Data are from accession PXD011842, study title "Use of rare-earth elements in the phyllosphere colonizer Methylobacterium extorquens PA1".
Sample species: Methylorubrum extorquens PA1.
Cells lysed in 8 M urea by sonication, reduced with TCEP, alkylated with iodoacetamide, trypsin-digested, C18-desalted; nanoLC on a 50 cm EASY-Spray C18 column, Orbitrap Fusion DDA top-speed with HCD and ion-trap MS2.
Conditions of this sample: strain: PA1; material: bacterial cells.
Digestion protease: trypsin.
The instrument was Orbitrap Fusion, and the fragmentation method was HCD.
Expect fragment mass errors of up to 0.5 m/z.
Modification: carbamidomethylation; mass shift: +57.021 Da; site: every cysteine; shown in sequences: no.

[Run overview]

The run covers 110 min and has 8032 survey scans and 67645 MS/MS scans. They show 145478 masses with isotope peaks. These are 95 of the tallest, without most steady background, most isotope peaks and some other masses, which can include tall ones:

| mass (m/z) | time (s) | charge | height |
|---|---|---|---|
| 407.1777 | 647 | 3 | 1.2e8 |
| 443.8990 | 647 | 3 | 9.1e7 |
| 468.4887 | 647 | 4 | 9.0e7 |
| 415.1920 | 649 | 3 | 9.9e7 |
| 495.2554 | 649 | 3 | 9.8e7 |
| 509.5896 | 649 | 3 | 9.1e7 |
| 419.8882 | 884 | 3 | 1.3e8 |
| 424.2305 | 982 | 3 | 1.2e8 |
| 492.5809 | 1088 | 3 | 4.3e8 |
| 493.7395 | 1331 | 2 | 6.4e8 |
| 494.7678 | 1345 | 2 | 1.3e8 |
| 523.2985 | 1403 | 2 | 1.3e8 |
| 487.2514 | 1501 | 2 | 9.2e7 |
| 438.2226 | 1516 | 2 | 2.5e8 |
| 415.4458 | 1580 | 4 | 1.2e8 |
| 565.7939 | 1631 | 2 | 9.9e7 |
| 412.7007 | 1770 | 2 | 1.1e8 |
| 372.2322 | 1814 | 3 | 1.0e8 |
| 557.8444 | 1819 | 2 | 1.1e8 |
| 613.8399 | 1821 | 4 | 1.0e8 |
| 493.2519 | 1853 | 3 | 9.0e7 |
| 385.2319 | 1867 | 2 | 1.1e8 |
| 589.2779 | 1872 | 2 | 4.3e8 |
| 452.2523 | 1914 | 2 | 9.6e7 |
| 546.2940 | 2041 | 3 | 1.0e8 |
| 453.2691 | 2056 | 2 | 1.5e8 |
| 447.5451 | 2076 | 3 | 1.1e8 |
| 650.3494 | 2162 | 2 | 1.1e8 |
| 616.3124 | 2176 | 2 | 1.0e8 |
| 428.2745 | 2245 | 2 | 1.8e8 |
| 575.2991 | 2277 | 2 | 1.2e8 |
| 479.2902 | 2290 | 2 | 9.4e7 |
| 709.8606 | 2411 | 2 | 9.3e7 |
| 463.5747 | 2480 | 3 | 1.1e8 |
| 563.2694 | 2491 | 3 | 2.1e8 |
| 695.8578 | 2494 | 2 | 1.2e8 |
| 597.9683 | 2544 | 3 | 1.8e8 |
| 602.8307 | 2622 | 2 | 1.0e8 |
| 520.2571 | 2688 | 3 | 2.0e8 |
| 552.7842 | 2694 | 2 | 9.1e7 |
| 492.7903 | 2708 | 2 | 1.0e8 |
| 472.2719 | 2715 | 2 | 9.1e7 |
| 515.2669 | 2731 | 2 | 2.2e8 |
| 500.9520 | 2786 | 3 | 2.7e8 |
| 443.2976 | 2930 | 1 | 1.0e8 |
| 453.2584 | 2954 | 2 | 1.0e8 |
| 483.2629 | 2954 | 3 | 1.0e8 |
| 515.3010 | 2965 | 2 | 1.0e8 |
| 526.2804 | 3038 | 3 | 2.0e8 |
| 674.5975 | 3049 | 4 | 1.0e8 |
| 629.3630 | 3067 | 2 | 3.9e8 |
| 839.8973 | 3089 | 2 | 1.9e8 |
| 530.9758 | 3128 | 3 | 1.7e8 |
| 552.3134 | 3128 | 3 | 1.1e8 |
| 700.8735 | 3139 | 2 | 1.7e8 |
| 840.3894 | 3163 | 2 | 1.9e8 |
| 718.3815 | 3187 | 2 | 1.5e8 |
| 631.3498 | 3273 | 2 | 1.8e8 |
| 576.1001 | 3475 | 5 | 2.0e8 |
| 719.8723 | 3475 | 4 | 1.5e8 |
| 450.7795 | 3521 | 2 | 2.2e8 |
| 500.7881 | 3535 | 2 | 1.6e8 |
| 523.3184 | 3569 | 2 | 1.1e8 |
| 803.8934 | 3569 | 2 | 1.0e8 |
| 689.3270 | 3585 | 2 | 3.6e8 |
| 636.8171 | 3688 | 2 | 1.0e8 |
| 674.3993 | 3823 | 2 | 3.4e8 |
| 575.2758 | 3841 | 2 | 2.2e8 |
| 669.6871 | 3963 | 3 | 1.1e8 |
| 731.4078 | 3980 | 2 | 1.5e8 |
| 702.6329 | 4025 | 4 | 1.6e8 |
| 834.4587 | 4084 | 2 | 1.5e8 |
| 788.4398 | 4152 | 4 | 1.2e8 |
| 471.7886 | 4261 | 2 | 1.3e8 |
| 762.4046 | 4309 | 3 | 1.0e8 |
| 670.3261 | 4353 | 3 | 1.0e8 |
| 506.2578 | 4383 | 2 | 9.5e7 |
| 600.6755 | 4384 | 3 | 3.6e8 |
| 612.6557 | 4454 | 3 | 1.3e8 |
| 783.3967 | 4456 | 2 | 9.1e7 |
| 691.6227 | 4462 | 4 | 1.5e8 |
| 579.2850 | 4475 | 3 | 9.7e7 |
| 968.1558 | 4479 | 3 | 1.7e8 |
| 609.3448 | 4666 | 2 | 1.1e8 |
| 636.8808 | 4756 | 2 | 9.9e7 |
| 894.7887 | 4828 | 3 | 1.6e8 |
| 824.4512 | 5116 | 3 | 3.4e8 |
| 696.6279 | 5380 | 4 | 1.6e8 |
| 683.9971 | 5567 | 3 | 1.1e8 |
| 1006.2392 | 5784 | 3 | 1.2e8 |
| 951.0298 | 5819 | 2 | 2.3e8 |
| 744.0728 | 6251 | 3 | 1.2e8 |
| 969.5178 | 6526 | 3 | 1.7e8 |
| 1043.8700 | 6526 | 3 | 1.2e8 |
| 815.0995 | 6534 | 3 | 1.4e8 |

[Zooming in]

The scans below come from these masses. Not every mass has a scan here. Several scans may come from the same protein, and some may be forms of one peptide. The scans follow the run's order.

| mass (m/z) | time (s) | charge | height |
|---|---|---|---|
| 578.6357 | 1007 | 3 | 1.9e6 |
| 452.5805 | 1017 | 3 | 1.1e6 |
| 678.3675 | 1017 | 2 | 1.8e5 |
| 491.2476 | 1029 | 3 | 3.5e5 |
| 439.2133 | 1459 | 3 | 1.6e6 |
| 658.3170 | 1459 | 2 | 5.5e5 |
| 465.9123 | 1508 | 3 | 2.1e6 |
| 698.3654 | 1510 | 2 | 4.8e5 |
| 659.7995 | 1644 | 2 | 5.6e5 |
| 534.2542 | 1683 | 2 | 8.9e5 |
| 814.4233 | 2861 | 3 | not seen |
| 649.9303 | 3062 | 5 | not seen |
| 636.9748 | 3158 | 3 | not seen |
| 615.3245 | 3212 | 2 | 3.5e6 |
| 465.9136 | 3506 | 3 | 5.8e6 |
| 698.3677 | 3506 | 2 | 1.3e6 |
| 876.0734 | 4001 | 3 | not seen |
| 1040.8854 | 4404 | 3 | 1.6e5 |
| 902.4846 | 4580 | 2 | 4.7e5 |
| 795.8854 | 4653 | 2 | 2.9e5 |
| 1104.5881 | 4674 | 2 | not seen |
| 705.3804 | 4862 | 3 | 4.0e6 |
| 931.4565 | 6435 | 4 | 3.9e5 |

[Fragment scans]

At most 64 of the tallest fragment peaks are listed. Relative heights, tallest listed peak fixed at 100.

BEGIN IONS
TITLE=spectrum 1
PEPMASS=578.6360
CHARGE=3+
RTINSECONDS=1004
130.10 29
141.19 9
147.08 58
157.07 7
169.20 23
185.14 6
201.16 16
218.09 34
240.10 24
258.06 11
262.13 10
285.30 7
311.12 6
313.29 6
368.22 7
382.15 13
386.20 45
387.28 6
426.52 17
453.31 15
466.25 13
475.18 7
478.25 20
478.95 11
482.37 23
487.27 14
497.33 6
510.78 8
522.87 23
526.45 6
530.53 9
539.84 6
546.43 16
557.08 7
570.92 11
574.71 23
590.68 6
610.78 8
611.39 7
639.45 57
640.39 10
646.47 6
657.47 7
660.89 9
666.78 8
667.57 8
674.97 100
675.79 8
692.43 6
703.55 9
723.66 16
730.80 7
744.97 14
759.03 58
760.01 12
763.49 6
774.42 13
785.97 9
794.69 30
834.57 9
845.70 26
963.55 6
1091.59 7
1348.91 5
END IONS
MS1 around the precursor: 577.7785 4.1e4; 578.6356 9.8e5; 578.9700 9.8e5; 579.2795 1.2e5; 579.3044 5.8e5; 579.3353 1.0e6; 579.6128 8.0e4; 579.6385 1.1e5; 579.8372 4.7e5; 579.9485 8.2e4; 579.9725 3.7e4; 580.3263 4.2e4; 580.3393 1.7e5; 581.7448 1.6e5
Likeliest peptide: no peptide assigned

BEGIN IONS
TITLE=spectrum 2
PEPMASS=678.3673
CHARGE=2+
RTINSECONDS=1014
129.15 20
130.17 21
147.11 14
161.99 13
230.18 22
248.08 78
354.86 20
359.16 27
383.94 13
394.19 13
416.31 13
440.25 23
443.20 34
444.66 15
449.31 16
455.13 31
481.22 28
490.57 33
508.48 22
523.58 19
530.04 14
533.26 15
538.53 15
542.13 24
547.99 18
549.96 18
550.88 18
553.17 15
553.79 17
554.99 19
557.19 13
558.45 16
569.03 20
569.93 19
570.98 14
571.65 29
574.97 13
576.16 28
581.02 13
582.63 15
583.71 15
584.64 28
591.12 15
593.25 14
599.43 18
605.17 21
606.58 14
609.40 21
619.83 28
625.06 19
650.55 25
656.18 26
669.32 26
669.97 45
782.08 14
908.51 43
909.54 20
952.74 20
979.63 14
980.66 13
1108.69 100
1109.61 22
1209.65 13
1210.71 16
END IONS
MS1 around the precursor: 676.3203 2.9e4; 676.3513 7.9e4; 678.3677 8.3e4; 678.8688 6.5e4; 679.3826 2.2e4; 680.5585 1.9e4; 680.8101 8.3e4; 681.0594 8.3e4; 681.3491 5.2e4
Likeliest peptide: TNARPSPALAETK 98%
Fragment matches:
129.15 → y1-H2O
130.17 → y1-NH3
147.11 → y1
230.18 → y2-H2O
248.08 → y2
359.16 → y3-H2O
443.20 → b4
455.13 → b9^2
490.57 → b10^2
609.40 → b6-H2O
669.32 → parent-H2O^2
908.51 → b9
909.54 → b9 iso1
979.63 → b10
1108.69 → b11
1109.61 → b11 iso1
1209.65 → b12

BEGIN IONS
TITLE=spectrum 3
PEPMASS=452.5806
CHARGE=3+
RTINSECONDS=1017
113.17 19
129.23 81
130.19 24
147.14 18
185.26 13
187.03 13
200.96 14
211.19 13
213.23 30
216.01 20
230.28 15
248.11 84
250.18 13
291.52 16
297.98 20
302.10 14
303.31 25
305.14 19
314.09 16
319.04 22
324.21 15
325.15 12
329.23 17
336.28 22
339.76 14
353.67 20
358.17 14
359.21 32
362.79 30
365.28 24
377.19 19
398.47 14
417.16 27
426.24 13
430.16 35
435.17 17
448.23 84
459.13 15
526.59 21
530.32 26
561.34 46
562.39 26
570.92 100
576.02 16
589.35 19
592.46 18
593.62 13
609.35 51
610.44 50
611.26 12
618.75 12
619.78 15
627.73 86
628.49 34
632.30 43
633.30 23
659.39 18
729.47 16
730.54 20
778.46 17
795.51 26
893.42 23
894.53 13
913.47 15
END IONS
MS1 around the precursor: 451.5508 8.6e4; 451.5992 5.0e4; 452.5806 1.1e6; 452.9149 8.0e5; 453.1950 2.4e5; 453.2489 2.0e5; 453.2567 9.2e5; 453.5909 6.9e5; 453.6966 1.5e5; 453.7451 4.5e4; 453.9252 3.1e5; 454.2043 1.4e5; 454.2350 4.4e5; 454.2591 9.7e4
Likeliest peptide: TNARPSPALAETK 99%
Fragment matches:
129.23 → y1-H2O
147.14 → y1
216.01 → b2
248.11 → y2
314.09 → b6^2
362.79 → b7^2
365.28 → y7^2
377.19 → y3
398.47 → b8^2
426.24 → b4-NH3
448.23 → y4
561.34 → y5
570.92 → y11^2
627.73 → y12^2
632.30 → y6
633.30 → y6 iso1
729.47 → y7
795.51 → b8
913.47 → y9

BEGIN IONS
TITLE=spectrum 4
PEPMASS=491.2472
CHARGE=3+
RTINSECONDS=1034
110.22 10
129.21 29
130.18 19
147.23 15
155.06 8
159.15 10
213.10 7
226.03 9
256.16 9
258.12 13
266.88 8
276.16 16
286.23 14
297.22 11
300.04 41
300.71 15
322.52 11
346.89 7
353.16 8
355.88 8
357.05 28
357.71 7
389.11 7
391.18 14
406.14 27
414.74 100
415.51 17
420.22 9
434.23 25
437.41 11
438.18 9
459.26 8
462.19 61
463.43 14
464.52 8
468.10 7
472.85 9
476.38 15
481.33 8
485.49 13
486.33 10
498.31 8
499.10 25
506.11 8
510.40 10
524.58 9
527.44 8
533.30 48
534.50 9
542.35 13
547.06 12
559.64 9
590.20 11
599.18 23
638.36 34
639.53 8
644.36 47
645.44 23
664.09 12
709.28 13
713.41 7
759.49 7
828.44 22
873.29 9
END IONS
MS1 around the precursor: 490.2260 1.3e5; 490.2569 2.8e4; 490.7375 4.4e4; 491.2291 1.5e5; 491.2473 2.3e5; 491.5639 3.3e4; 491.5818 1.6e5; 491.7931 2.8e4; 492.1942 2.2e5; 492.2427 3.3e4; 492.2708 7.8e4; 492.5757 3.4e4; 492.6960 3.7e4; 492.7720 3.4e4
Likeliest peptide: RSFAHNDPASLEK 99%
Fragment matches:
110.22 → immonium H
147.23 → y1
226.03 → b2-H2O
258.12 → y2-H2O
276.16 → y2
300.04 → b5^2
357.05 → b6^2
389.11 → y3
391.18 → b3
414.74 → b7^2
437.41 → y8^2
459.26 → y4-NH3
462.19 → b4
476.38 → y4
485.49 → parent-H2O^3
499.10 → b9^2
506.11 → y9^2
533.30 → b10-H2O^2
542.35 → b10^2
599.18 → b5 or b11^2
644.36 → y6
645.44 → y6 iso1
713.41 → b6
759.49 → y7
828.44 → b7
873.29 → y8

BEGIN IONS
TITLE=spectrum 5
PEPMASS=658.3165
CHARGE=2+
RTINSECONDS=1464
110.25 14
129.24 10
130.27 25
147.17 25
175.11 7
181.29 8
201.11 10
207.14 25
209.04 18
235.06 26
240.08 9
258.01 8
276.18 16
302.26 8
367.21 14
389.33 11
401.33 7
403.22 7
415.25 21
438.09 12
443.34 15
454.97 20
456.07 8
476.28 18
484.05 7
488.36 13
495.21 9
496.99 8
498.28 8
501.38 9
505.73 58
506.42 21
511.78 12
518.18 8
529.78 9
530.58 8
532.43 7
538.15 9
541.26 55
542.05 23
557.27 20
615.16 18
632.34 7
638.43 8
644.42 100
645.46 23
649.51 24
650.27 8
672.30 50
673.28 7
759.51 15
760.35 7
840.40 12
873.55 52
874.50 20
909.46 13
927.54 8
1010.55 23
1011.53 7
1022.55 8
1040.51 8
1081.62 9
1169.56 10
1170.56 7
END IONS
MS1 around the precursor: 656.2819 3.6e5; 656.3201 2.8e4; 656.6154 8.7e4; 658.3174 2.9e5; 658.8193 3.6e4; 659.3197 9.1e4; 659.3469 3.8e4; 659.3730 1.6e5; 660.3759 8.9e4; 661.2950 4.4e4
Compared with scan 4, the neutral mass is about 156.10 Da lighter. The peaks in common include that scan's y1, y2, y3, y4, y6, y7, y8 and y9^2. Shifted by that mass: scan 4's b3 to 235.06 (b2 here), b6 to 557.27 (b5 here), b7 to 672.30 (b6 here).
Likeliest peptide: SFAHNDPASLEK 99%
Fragment matches:
110.25 → immonium H
129.24 → y1-H2O
147.17 → y1
207.14 → a2
235.06 → b2
276.18 → y2
389.33 → y3
415.25 → a4
443.34 → b4
476.28 → y4
505.73 → y9^2
532.43 → y10-H2O^2
541.26 → y10^2
557.27 → b5
644.42 → y6
645.46 → y6 iso1
649.51 → parent-H2O^2
672.30 → b6
673.28 → b6 iso1
759.51 → y7
760.35 → y7 iso1
840.40 → b8
873.55 → y8
874.50 → y8 iso1
909.46 → b9-H2O
927.54 → b9
1010.55 → y9
1011.53 → y9 iso1
1022.55 → b10-H2O
1040.51 → b10
1081.62 → y10
1169.56 → b11
1170.56 → b11 iso1

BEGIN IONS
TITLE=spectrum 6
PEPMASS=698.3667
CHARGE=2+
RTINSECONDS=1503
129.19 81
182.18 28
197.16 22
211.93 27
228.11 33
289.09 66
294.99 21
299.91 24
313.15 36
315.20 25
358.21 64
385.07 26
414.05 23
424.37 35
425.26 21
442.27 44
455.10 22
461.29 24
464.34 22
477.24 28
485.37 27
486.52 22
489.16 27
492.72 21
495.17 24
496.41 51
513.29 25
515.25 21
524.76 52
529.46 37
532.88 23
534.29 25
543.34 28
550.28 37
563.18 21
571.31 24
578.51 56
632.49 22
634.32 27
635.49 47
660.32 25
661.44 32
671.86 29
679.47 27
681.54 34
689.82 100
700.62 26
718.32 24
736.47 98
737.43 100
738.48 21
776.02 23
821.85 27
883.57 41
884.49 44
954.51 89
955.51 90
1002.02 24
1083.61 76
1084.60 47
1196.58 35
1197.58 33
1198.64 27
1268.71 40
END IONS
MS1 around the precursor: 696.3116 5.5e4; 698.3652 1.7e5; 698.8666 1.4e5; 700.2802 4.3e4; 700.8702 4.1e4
Likeliest peptide: KAIEAFGTSASASR 99%
Fragment matches:
182.18 → b2-H2O
313.15 → b3
315.20 → y3-H2O
424.37 → b4-H2O
442.27 → b4
485.37 → a5
495.17 → b5-H2O
496.41 → b5-NH3
513.29 → b5
578.51 → y6
632.49 → a6
634.32 → y13^2
660.32 → b6
679.47 → y7
689.82 → parent-H2O^2
718.32 → y8-H2O
736.47 → y8
883.57 → y9
954.51 → y10
1083.61 → y11
1084.60 → y11 iso1
1196.58 → y12
1197.58 → y12 iso1

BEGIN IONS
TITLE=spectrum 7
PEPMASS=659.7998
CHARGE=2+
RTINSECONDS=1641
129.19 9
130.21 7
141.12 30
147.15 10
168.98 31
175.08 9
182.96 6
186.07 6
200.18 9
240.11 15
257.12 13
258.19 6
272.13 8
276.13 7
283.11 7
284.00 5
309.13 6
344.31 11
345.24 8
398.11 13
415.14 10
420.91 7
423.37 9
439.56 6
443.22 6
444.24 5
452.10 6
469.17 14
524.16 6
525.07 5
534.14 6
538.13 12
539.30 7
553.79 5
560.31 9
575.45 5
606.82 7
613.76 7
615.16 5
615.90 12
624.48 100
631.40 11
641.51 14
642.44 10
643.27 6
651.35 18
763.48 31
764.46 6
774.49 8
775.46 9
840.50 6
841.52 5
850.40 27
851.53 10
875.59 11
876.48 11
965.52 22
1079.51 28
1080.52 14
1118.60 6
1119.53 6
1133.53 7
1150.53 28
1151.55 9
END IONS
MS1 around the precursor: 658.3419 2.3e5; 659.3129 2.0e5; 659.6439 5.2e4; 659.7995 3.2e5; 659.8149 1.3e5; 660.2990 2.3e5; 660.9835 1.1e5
Likeliest peptide: APANDSPQDFEK 99%
Fragment matches:
129.19 → y1-H2O
141.12 → a2
147.15 → y1
168.98 → b2
240.11 → b3
276.13 → y2
423.37 → y3
452.10 → b5-NH3
469.17 → b5
538.13 → y4 or b6-H2O
624.48 → y11^2
763.48 → y6
850.40 → y7
851.53 → y7 iso1
965.52 → y8
1079.51 → y9
1080.52 → y9 iso1
1133.53 → y10-NH3
1150.53 → y10
1151.55 → y10 iso1

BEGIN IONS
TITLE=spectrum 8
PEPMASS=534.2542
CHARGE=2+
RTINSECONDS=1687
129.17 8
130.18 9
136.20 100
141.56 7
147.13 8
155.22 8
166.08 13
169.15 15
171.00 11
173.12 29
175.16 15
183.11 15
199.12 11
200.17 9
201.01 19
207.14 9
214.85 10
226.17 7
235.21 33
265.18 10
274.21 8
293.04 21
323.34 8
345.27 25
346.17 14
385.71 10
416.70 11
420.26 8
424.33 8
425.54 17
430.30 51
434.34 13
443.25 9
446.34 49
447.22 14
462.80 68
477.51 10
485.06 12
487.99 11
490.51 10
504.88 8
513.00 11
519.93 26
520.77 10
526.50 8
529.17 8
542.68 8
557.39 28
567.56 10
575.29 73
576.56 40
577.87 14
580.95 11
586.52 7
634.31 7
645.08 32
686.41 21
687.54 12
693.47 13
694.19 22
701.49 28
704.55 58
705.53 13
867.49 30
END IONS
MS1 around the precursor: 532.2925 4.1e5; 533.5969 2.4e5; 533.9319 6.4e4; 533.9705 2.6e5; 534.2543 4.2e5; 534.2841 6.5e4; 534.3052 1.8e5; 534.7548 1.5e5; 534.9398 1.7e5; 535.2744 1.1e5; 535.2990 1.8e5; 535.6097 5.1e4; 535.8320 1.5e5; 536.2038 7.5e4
Likeliest peptide: EAYEETGLR 99%
Fragment matches:
136.20 → immonium Y
173.12 → a2
175.16 → y1
183.11 → b2-H2O
201.01 → b2
345.27 → y3
434.34 → y7^2
446.34 → y4
447.22 → y4 iso1
557.39 → y5-H2O
575.29 → y5
686.41 → y6-H2O
704.55 → y6
705.53 → y6 iso1
867.49 → y7

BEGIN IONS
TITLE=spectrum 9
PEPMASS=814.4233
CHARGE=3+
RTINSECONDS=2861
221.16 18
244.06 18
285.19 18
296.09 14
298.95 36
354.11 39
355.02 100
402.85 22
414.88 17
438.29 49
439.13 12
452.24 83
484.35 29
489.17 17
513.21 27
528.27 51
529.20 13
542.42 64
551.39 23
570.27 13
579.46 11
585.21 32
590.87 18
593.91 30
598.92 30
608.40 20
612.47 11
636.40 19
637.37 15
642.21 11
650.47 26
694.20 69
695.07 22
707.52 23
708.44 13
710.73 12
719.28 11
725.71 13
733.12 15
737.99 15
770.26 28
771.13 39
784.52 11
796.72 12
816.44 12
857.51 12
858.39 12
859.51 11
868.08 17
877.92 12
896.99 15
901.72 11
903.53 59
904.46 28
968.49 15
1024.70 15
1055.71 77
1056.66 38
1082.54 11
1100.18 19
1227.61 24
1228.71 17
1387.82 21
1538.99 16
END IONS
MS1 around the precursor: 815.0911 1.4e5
Likeliest peptide: not identified

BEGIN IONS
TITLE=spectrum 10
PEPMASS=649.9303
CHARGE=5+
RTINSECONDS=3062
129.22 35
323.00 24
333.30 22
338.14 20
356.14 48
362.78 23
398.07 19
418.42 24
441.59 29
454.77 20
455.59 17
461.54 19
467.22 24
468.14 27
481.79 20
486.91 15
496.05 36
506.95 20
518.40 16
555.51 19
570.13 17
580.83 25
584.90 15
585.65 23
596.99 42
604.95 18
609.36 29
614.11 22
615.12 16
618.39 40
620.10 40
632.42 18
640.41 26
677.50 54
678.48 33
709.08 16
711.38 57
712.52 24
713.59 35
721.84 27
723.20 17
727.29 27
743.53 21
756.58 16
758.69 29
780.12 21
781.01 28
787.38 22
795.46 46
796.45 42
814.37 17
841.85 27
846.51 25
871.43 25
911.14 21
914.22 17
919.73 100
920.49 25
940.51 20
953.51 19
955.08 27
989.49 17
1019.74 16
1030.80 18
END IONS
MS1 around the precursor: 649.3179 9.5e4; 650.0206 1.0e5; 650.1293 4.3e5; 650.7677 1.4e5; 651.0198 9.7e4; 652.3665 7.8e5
Likeliest peptide: TNARPSPALAETKAPANDSPQDFEKLTGYR 90%
Fragment matches:
338.14 → y2
362.78 → b7^2
454.77 → b9^2
496.05 → y4
609.36 → y5
677.50 → y11^2
713.59 → y19^3
756.58 → y20^3
780.12 → b16-H2O^2 or y21^3
795.46 → b8
919.73 → y16^2
955.08 → y17^2

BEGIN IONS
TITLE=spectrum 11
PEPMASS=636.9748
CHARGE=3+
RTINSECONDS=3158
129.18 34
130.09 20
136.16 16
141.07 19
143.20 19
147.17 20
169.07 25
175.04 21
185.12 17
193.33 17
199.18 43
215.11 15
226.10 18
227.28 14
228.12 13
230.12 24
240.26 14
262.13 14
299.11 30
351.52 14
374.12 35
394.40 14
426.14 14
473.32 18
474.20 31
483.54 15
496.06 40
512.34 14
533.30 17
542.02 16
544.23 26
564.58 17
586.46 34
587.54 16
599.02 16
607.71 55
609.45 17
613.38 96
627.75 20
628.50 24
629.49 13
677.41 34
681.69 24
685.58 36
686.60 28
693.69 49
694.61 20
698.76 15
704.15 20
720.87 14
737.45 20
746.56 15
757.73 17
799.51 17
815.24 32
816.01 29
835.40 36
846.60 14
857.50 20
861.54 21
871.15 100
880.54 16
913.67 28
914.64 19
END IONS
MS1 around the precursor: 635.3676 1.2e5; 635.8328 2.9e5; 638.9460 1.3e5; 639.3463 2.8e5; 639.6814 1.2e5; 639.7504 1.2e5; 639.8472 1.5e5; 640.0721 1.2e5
Against scan 10, the neutral mass is about 1336.71 Da lighter. Recurring here: that scan's y4, y5 and y11^2.
Likeliest peptide: APANDSPQDFEKLTGYR 99%
Fragment matches:
136.16 → immonium Y
141.07 → a2
169.07 → b2
175.04 → y1
496.06 → y4
564.58 → y9^2
586.46 → b11^2
609.45 → y5
613.38 → y16^3
677.41 → y11^2
720.87 → y12^2
737.45 → y6
757.73 → b14^2
835.40 → y14^2
871.15 → y15^2

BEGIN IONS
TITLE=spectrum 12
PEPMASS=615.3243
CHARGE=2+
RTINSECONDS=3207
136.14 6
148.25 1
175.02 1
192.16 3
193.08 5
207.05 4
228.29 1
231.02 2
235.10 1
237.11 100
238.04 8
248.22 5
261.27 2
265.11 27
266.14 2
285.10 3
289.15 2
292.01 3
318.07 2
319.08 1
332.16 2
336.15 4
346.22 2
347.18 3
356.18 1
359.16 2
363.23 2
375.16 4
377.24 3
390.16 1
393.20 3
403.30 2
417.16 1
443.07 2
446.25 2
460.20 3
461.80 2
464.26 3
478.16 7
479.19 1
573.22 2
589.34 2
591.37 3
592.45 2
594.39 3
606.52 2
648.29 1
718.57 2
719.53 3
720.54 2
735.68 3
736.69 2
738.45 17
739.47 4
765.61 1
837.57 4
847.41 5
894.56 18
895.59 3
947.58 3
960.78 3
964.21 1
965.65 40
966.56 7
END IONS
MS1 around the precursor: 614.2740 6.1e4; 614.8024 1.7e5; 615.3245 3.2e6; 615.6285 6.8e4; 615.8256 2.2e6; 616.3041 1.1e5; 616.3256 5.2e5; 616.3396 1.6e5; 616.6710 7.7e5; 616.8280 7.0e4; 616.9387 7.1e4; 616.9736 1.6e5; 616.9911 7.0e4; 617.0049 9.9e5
Likeliest peptide: TYAGVFITETK 99%
Fragment matches:
136.14 → immonium Y
237.11 → a2
248.22 → y2
265.11 → b2
336.15 → b3
375.16 → b4-H2O
377.24 → y3
393.20 → b4
460.20 → y4-H2O
464.26 → a5
478.16 → y4
479.19 → y4 iso1
591.37 → y5
738.45 → y6
739.47 → y6 iso1
837.57 → y7
894.56 → y8
895.59 → y8 iso1
947.58 → y9-H2O
965.65 → y9
966.56 → y9 iso1

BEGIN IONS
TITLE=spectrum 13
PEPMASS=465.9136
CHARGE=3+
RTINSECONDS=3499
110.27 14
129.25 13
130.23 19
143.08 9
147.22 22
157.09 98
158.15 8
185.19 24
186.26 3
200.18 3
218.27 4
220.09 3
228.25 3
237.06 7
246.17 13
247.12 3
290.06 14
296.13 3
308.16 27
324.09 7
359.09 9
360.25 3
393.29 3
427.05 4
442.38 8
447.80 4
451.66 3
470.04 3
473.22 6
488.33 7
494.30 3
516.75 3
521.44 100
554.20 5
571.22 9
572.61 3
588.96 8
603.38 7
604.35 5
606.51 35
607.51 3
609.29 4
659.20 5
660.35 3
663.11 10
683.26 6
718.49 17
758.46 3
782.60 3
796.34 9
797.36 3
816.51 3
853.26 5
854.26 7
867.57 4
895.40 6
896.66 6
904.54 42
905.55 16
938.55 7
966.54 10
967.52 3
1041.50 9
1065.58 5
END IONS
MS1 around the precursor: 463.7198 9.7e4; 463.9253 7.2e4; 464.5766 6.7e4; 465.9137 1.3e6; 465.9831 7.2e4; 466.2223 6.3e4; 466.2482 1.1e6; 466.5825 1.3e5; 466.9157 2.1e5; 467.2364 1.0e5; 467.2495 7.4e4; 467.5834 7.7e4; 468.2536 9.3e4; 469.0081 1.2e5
Likeliest peptide: KAIEAFGTSASASR 85%
Fragment matches:
157.09 → y1-H2O or b3^2
200.18 → b2
246.17 → y5^2
290.06 → y6^2
359.09 → b7^2
442.38 → y9^2 or b4
473.22 → y5-H2O

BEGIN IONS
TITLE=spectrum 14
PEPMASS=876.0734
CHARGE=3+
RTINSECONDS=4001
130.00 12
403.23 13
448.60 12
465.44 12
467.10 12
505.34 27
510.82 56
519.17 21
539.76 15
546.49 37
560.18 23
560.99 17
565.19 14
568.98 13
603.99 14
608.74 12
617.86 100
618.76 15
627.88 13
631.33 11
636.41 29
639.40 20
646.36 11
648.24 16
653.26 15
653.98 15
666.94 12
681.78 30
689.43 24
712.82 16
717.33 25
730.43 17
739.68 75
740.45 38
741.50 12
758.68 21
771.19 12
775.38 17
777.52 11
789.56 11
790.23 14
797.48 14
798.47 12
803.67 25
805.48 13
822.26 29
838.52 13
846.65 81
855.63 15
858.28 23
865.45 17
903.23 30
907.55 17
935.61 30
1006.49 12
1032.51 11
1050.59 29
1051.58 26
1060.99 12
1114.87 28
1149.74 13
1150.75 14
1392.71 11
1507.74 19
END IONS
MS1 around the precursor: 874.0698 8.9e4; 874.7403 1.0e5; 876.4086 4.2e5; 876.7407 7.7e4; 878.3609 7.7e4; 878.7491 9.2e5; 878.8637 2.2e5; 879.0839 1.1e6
Likeliest peptide: TGAGLHEHCGVDAGDVDIWMGTLSK 99%
Fragment matches:
505.34 → y5
510.82 → b10^2
617.86 → b12^2
636.41 → y6
653.26 → b13^2
681.78 → b14^2
730.43 → b15-H2O^2
739.68 → b15^2
805.48 → y7-NH3
846.65 → b17^2
903.23 → b18^2
935.61 → y8
1050.59 → y9
1149.74 → y10
1392.71 → y13
1507.74 → y14

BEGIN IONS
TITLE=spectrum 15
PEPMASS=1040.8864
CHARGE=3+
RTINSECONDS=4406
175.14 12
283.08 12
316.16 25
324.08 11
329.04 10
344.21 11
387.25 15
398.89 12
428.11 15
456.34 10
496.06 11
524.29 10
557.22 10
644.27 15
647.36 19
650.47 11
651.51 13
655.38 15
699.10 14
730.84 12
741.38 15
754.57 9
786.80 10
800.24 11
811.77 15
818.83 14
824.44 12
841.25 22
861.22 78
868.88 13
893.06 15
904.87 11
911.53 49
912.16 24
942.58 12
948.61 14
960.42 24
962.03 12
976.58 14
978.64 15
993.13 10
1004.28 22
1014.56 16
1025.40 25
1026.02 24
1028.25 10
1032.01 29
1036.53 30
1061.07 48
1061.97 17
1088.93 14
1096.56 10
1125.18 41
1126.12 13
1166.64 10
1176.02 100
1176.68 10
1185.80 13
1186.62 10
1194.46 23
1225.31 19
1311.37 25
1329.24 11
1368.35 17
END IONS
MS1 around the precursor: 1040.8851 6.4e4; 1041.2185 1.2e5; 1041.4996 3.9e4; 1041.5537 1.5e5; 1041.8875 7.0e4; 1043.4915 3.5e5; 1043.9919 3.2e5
Likeliest peptide: MALANGNVTQAEVTPPLLDTGDRVPVTAAAK 90%
Fragment matches:
175.14 → a2
316.16 → b3
387.25 → b4
644.27 → a7
655.38 → b7-NH3
861.22 → y17^2
911.53 → y18^2
1026.02 → y20^2
1061.07 → y21^2
1125.18 → y22^2
1176.02 → y23^2
1185.80 → y12
1186.62 → y12 iso1
1225.31 → y24^2

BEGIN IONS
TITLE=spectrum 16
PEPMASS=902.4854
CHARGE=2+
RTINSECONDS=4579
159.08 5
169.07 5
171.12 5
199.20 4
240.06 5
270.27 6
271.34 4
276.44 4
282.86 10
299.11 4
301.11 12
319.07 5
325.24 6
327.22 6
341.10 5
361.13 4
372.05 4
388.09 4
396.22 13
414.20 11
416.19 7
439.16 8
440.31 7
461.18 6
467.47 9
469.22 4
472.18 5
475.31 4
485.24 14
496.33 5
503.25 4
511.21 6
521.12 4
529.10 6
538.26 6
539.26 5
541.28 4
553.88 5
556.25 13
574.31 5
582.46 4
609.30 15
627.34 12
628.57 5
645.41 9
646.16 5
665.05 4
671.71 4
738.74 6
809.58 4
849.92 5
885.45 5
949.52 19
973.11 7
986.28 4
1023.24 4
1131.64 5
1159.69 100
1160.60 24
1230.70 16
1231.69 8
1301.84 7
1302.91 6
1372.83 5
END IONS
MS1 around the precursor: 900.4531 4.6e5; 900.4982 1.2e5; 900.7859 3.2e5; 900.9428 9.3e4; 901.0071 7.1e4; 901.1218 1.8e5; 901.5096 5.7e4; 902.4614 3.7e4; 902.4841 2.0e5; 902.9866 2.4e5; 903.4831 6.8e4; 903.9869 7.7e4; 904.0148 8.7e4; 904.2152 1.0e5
Likeliest peptide: SSGSIAAAPLPSAFSIATR 90%
Fragment matches:
301.11 → b4-H2O
319.07 → b4
414.20 → b5-H2O
485.24 → b6-H2O
503.25 → b6
556.25 → b7-H2O
574.31 → b7
627.34 → b8-H2O
645.41 → b8
949.52 → y9
1159.69 → y11
1160.60 → y11 iso1
1230.70 → y12
1231.69 → y12 iso1
1301.84 → y13
1302.91 → y13 iso1
1372.83 → y14

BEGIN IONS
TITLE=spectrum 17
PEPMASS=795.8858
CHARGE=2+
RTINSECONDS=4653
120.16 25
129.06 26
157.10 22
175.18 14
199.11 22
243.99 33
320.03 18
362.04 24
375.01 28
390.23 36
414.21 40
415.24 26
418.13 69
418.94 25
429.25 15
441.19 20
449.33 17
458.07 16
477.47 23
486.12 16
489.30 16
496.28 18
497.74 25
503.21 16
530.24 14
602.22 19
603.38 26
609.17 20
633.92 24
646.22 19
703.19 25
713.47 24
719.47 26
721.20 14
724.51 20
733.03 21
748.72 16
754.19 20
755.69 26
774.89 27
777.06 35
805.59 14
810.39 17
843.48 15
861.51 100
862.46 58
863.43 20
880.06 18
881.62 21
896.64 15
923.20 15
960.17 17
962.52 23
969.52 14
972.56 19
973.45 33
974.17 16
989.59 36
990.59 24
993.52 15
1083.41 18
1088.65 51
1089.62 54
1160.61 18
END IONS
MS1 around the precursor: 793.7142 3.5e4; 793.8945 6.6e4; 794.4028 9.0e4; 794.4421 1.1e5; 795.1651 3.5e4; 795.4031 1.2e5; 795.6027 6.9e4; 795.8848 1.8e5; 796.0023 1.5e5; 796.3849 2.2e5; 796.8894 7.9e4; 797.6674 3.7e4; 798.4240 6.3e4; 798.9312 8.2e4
Likeliest peptide: no confident match

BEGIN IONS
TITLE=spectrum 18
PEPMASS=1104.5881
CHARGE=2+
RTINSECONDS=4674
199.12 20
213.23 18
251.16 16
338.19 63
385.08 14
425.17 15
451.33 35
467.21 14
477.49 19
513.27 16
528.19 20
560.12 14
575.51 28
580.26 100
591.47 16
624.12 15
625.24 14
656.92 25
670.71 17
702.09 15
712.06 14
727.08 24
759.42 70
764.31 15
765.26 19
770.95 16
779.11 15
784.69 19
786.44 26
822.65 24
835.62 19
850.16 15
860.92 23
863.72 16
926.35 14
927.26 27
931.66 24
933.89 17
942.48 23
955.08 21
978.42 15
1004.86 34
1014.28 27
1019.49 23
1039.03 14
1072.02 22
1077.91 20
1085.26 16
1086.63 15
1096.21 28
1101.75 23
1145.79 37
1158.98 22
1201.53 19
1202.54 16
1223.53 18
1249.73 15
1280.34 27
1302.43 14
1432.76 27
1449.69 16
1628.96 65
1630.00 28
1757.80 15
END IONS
Likeliest peptide: LSHLEPVSTVWSLPGISTER 90%
Fragment matches:
338.19 → b3
451.33 → b4
580.26 → b5
759.42 → y7
942.48 → y9-NH3
1004.86 → y18^2
1145.79 → y10
1249.73 → b11
1432.76 → y13
1449.69 → b13
1628.96 → y15
1630.00 → y15 iso1
1757.80 → y16

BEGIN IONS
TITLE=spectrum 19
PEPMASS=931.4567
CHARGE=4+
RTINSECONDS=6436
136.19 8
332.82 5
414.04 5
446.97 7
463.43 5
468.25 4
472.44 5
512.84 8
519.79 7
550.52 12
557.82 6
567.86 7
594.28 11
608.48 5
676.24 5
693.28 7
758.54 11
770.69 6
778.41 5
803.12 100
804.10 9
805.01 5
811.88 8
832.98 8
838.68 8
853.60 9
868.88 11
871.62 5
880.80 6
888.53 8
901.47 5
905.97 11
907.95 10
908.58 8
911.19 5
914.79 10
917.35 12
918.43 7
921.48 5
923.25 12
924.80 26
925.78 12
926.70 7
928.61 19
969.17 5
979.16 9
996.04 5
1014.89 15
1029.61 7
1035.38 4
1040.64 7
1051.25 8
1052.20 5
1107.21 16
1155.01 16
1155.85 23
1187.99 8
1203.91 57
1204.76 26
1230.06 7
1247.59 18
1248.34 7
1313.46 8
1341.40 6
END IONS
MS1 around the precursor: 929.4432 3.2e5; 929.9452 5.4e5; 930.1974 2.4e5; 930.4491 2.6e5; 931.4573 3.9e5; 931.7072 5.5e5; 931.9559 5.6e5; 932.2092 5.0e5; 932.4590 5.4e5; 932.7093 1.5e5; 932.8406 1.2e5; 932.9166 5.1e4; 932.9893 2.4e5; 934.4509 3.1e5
Likeliest peptide: CTAGGFVYSVGMSPPLAAAAEAALSVMQAEPERVER 90%
Fragment matches:
136.19 → immonium Y
446.97 → b5
550.52 → b11^2
594.28 → b6
693.28 → b7
803.12 → y23^3
907.95 → y16^2
979.16 → y18^2
1014.89 → y19^2
1155.01 → y22^2 or y34^3
1203.91 → y23^2
1247.59 → y24^2
1341.40 → y26^2

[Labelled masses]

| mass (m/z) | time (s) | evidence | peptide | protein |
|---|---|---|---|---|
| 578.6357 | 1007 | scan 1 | unknown | - |
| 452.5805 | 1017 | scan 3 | TNARPSPALAETK | rkpG |
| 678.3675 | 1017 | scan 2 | TNARPSPALAETK | rkpG |
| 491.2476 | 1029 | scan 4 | RSFAHNDPASLEK | rkpG |
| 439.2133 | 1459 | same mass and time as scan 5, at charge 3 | SFAHNDPASLEK | rkpG |
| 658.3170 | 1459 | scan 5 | SFAHNDPASLEK | rkpG |
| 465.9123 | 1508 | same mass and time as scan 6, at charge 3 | KAIEAFGTSASASR | rkpG |
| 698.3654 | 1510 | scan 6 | KAIEAFGTSASASR | rkpG |
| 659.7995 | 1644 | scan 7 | APANDSPQDFEK | rkpG |
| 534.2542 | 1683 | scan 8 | EAYEETGLR | a variant or close relative of GDP-mannose pyrophosphatase (A0A1S1P303) |
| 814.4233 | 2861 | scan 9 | unknown | - |
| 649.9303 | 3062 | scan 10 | TNARPSPALAETKAPANDSPQDFEKLTGYR | rkpG |
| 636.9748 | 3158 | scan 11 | APANDSPQDFEKLTGYR | rkpG |
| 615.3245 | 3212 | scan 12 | TYAGVFITETK | Uncharacterized protein (A0A1S1NXN7) |
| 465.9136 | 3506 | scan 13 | KAIEAFGTSASASR | rkpG |
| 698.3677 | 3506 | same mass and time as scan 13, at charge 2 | KAIEAFGTSASASR | rkpG |
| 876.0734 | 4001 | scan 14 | TGAGLHEHCGVDAGDVDIWMGTLSK | rkpG |
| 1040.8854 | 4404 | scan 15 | MALANGNVTQAEVTPPLLDTGDRVPVTAAAK | DUF3108 domain-containing protein (B7KSF6) |
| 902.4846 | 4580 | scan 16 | SSGSIAAAPLPSAFSIATR | DUF3108 domain-containing protein (B7KSF6) |
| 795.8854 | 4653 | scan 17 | unknown | - |
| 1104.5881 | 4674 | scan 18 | LSHLEPVSTVWSLPGISTER | GDP-mannose pyrophosphatase (A0A1S1P303) |
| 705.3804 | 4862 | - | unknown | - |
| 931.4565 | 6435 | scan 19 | CTAGGFVYSVGMSPPLAAAAEAALSVMQAEPERVER | rkpG |

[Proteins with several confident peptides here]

- Scans 2, 3, 4, 5, 6, 7, 10, 11, 13, 14 and 19: 9 peptides of 8-amino-7-oxononanoate synthase (rkpG, A0A1S1P5A9, Methylorubrum extorquens). These scans cover residues 25-54, 114-127, 198-210, 267-291 and 312-347 of its 457 residues.
- Scans 8 and 18: 2 peptides of GDP-mannose pyrophosphatase (BK022_18115, A0A1S1P303, Methylorubrum extorquens) or of its close relatives.
- Scans 15 and 16: 2 peptides of DUF3108 domain-containing protein (Mchl_4859, B7KSF6, Methylorubrum extorquens). These scans cover residues 91-109 and 119-149 of its 298 residues.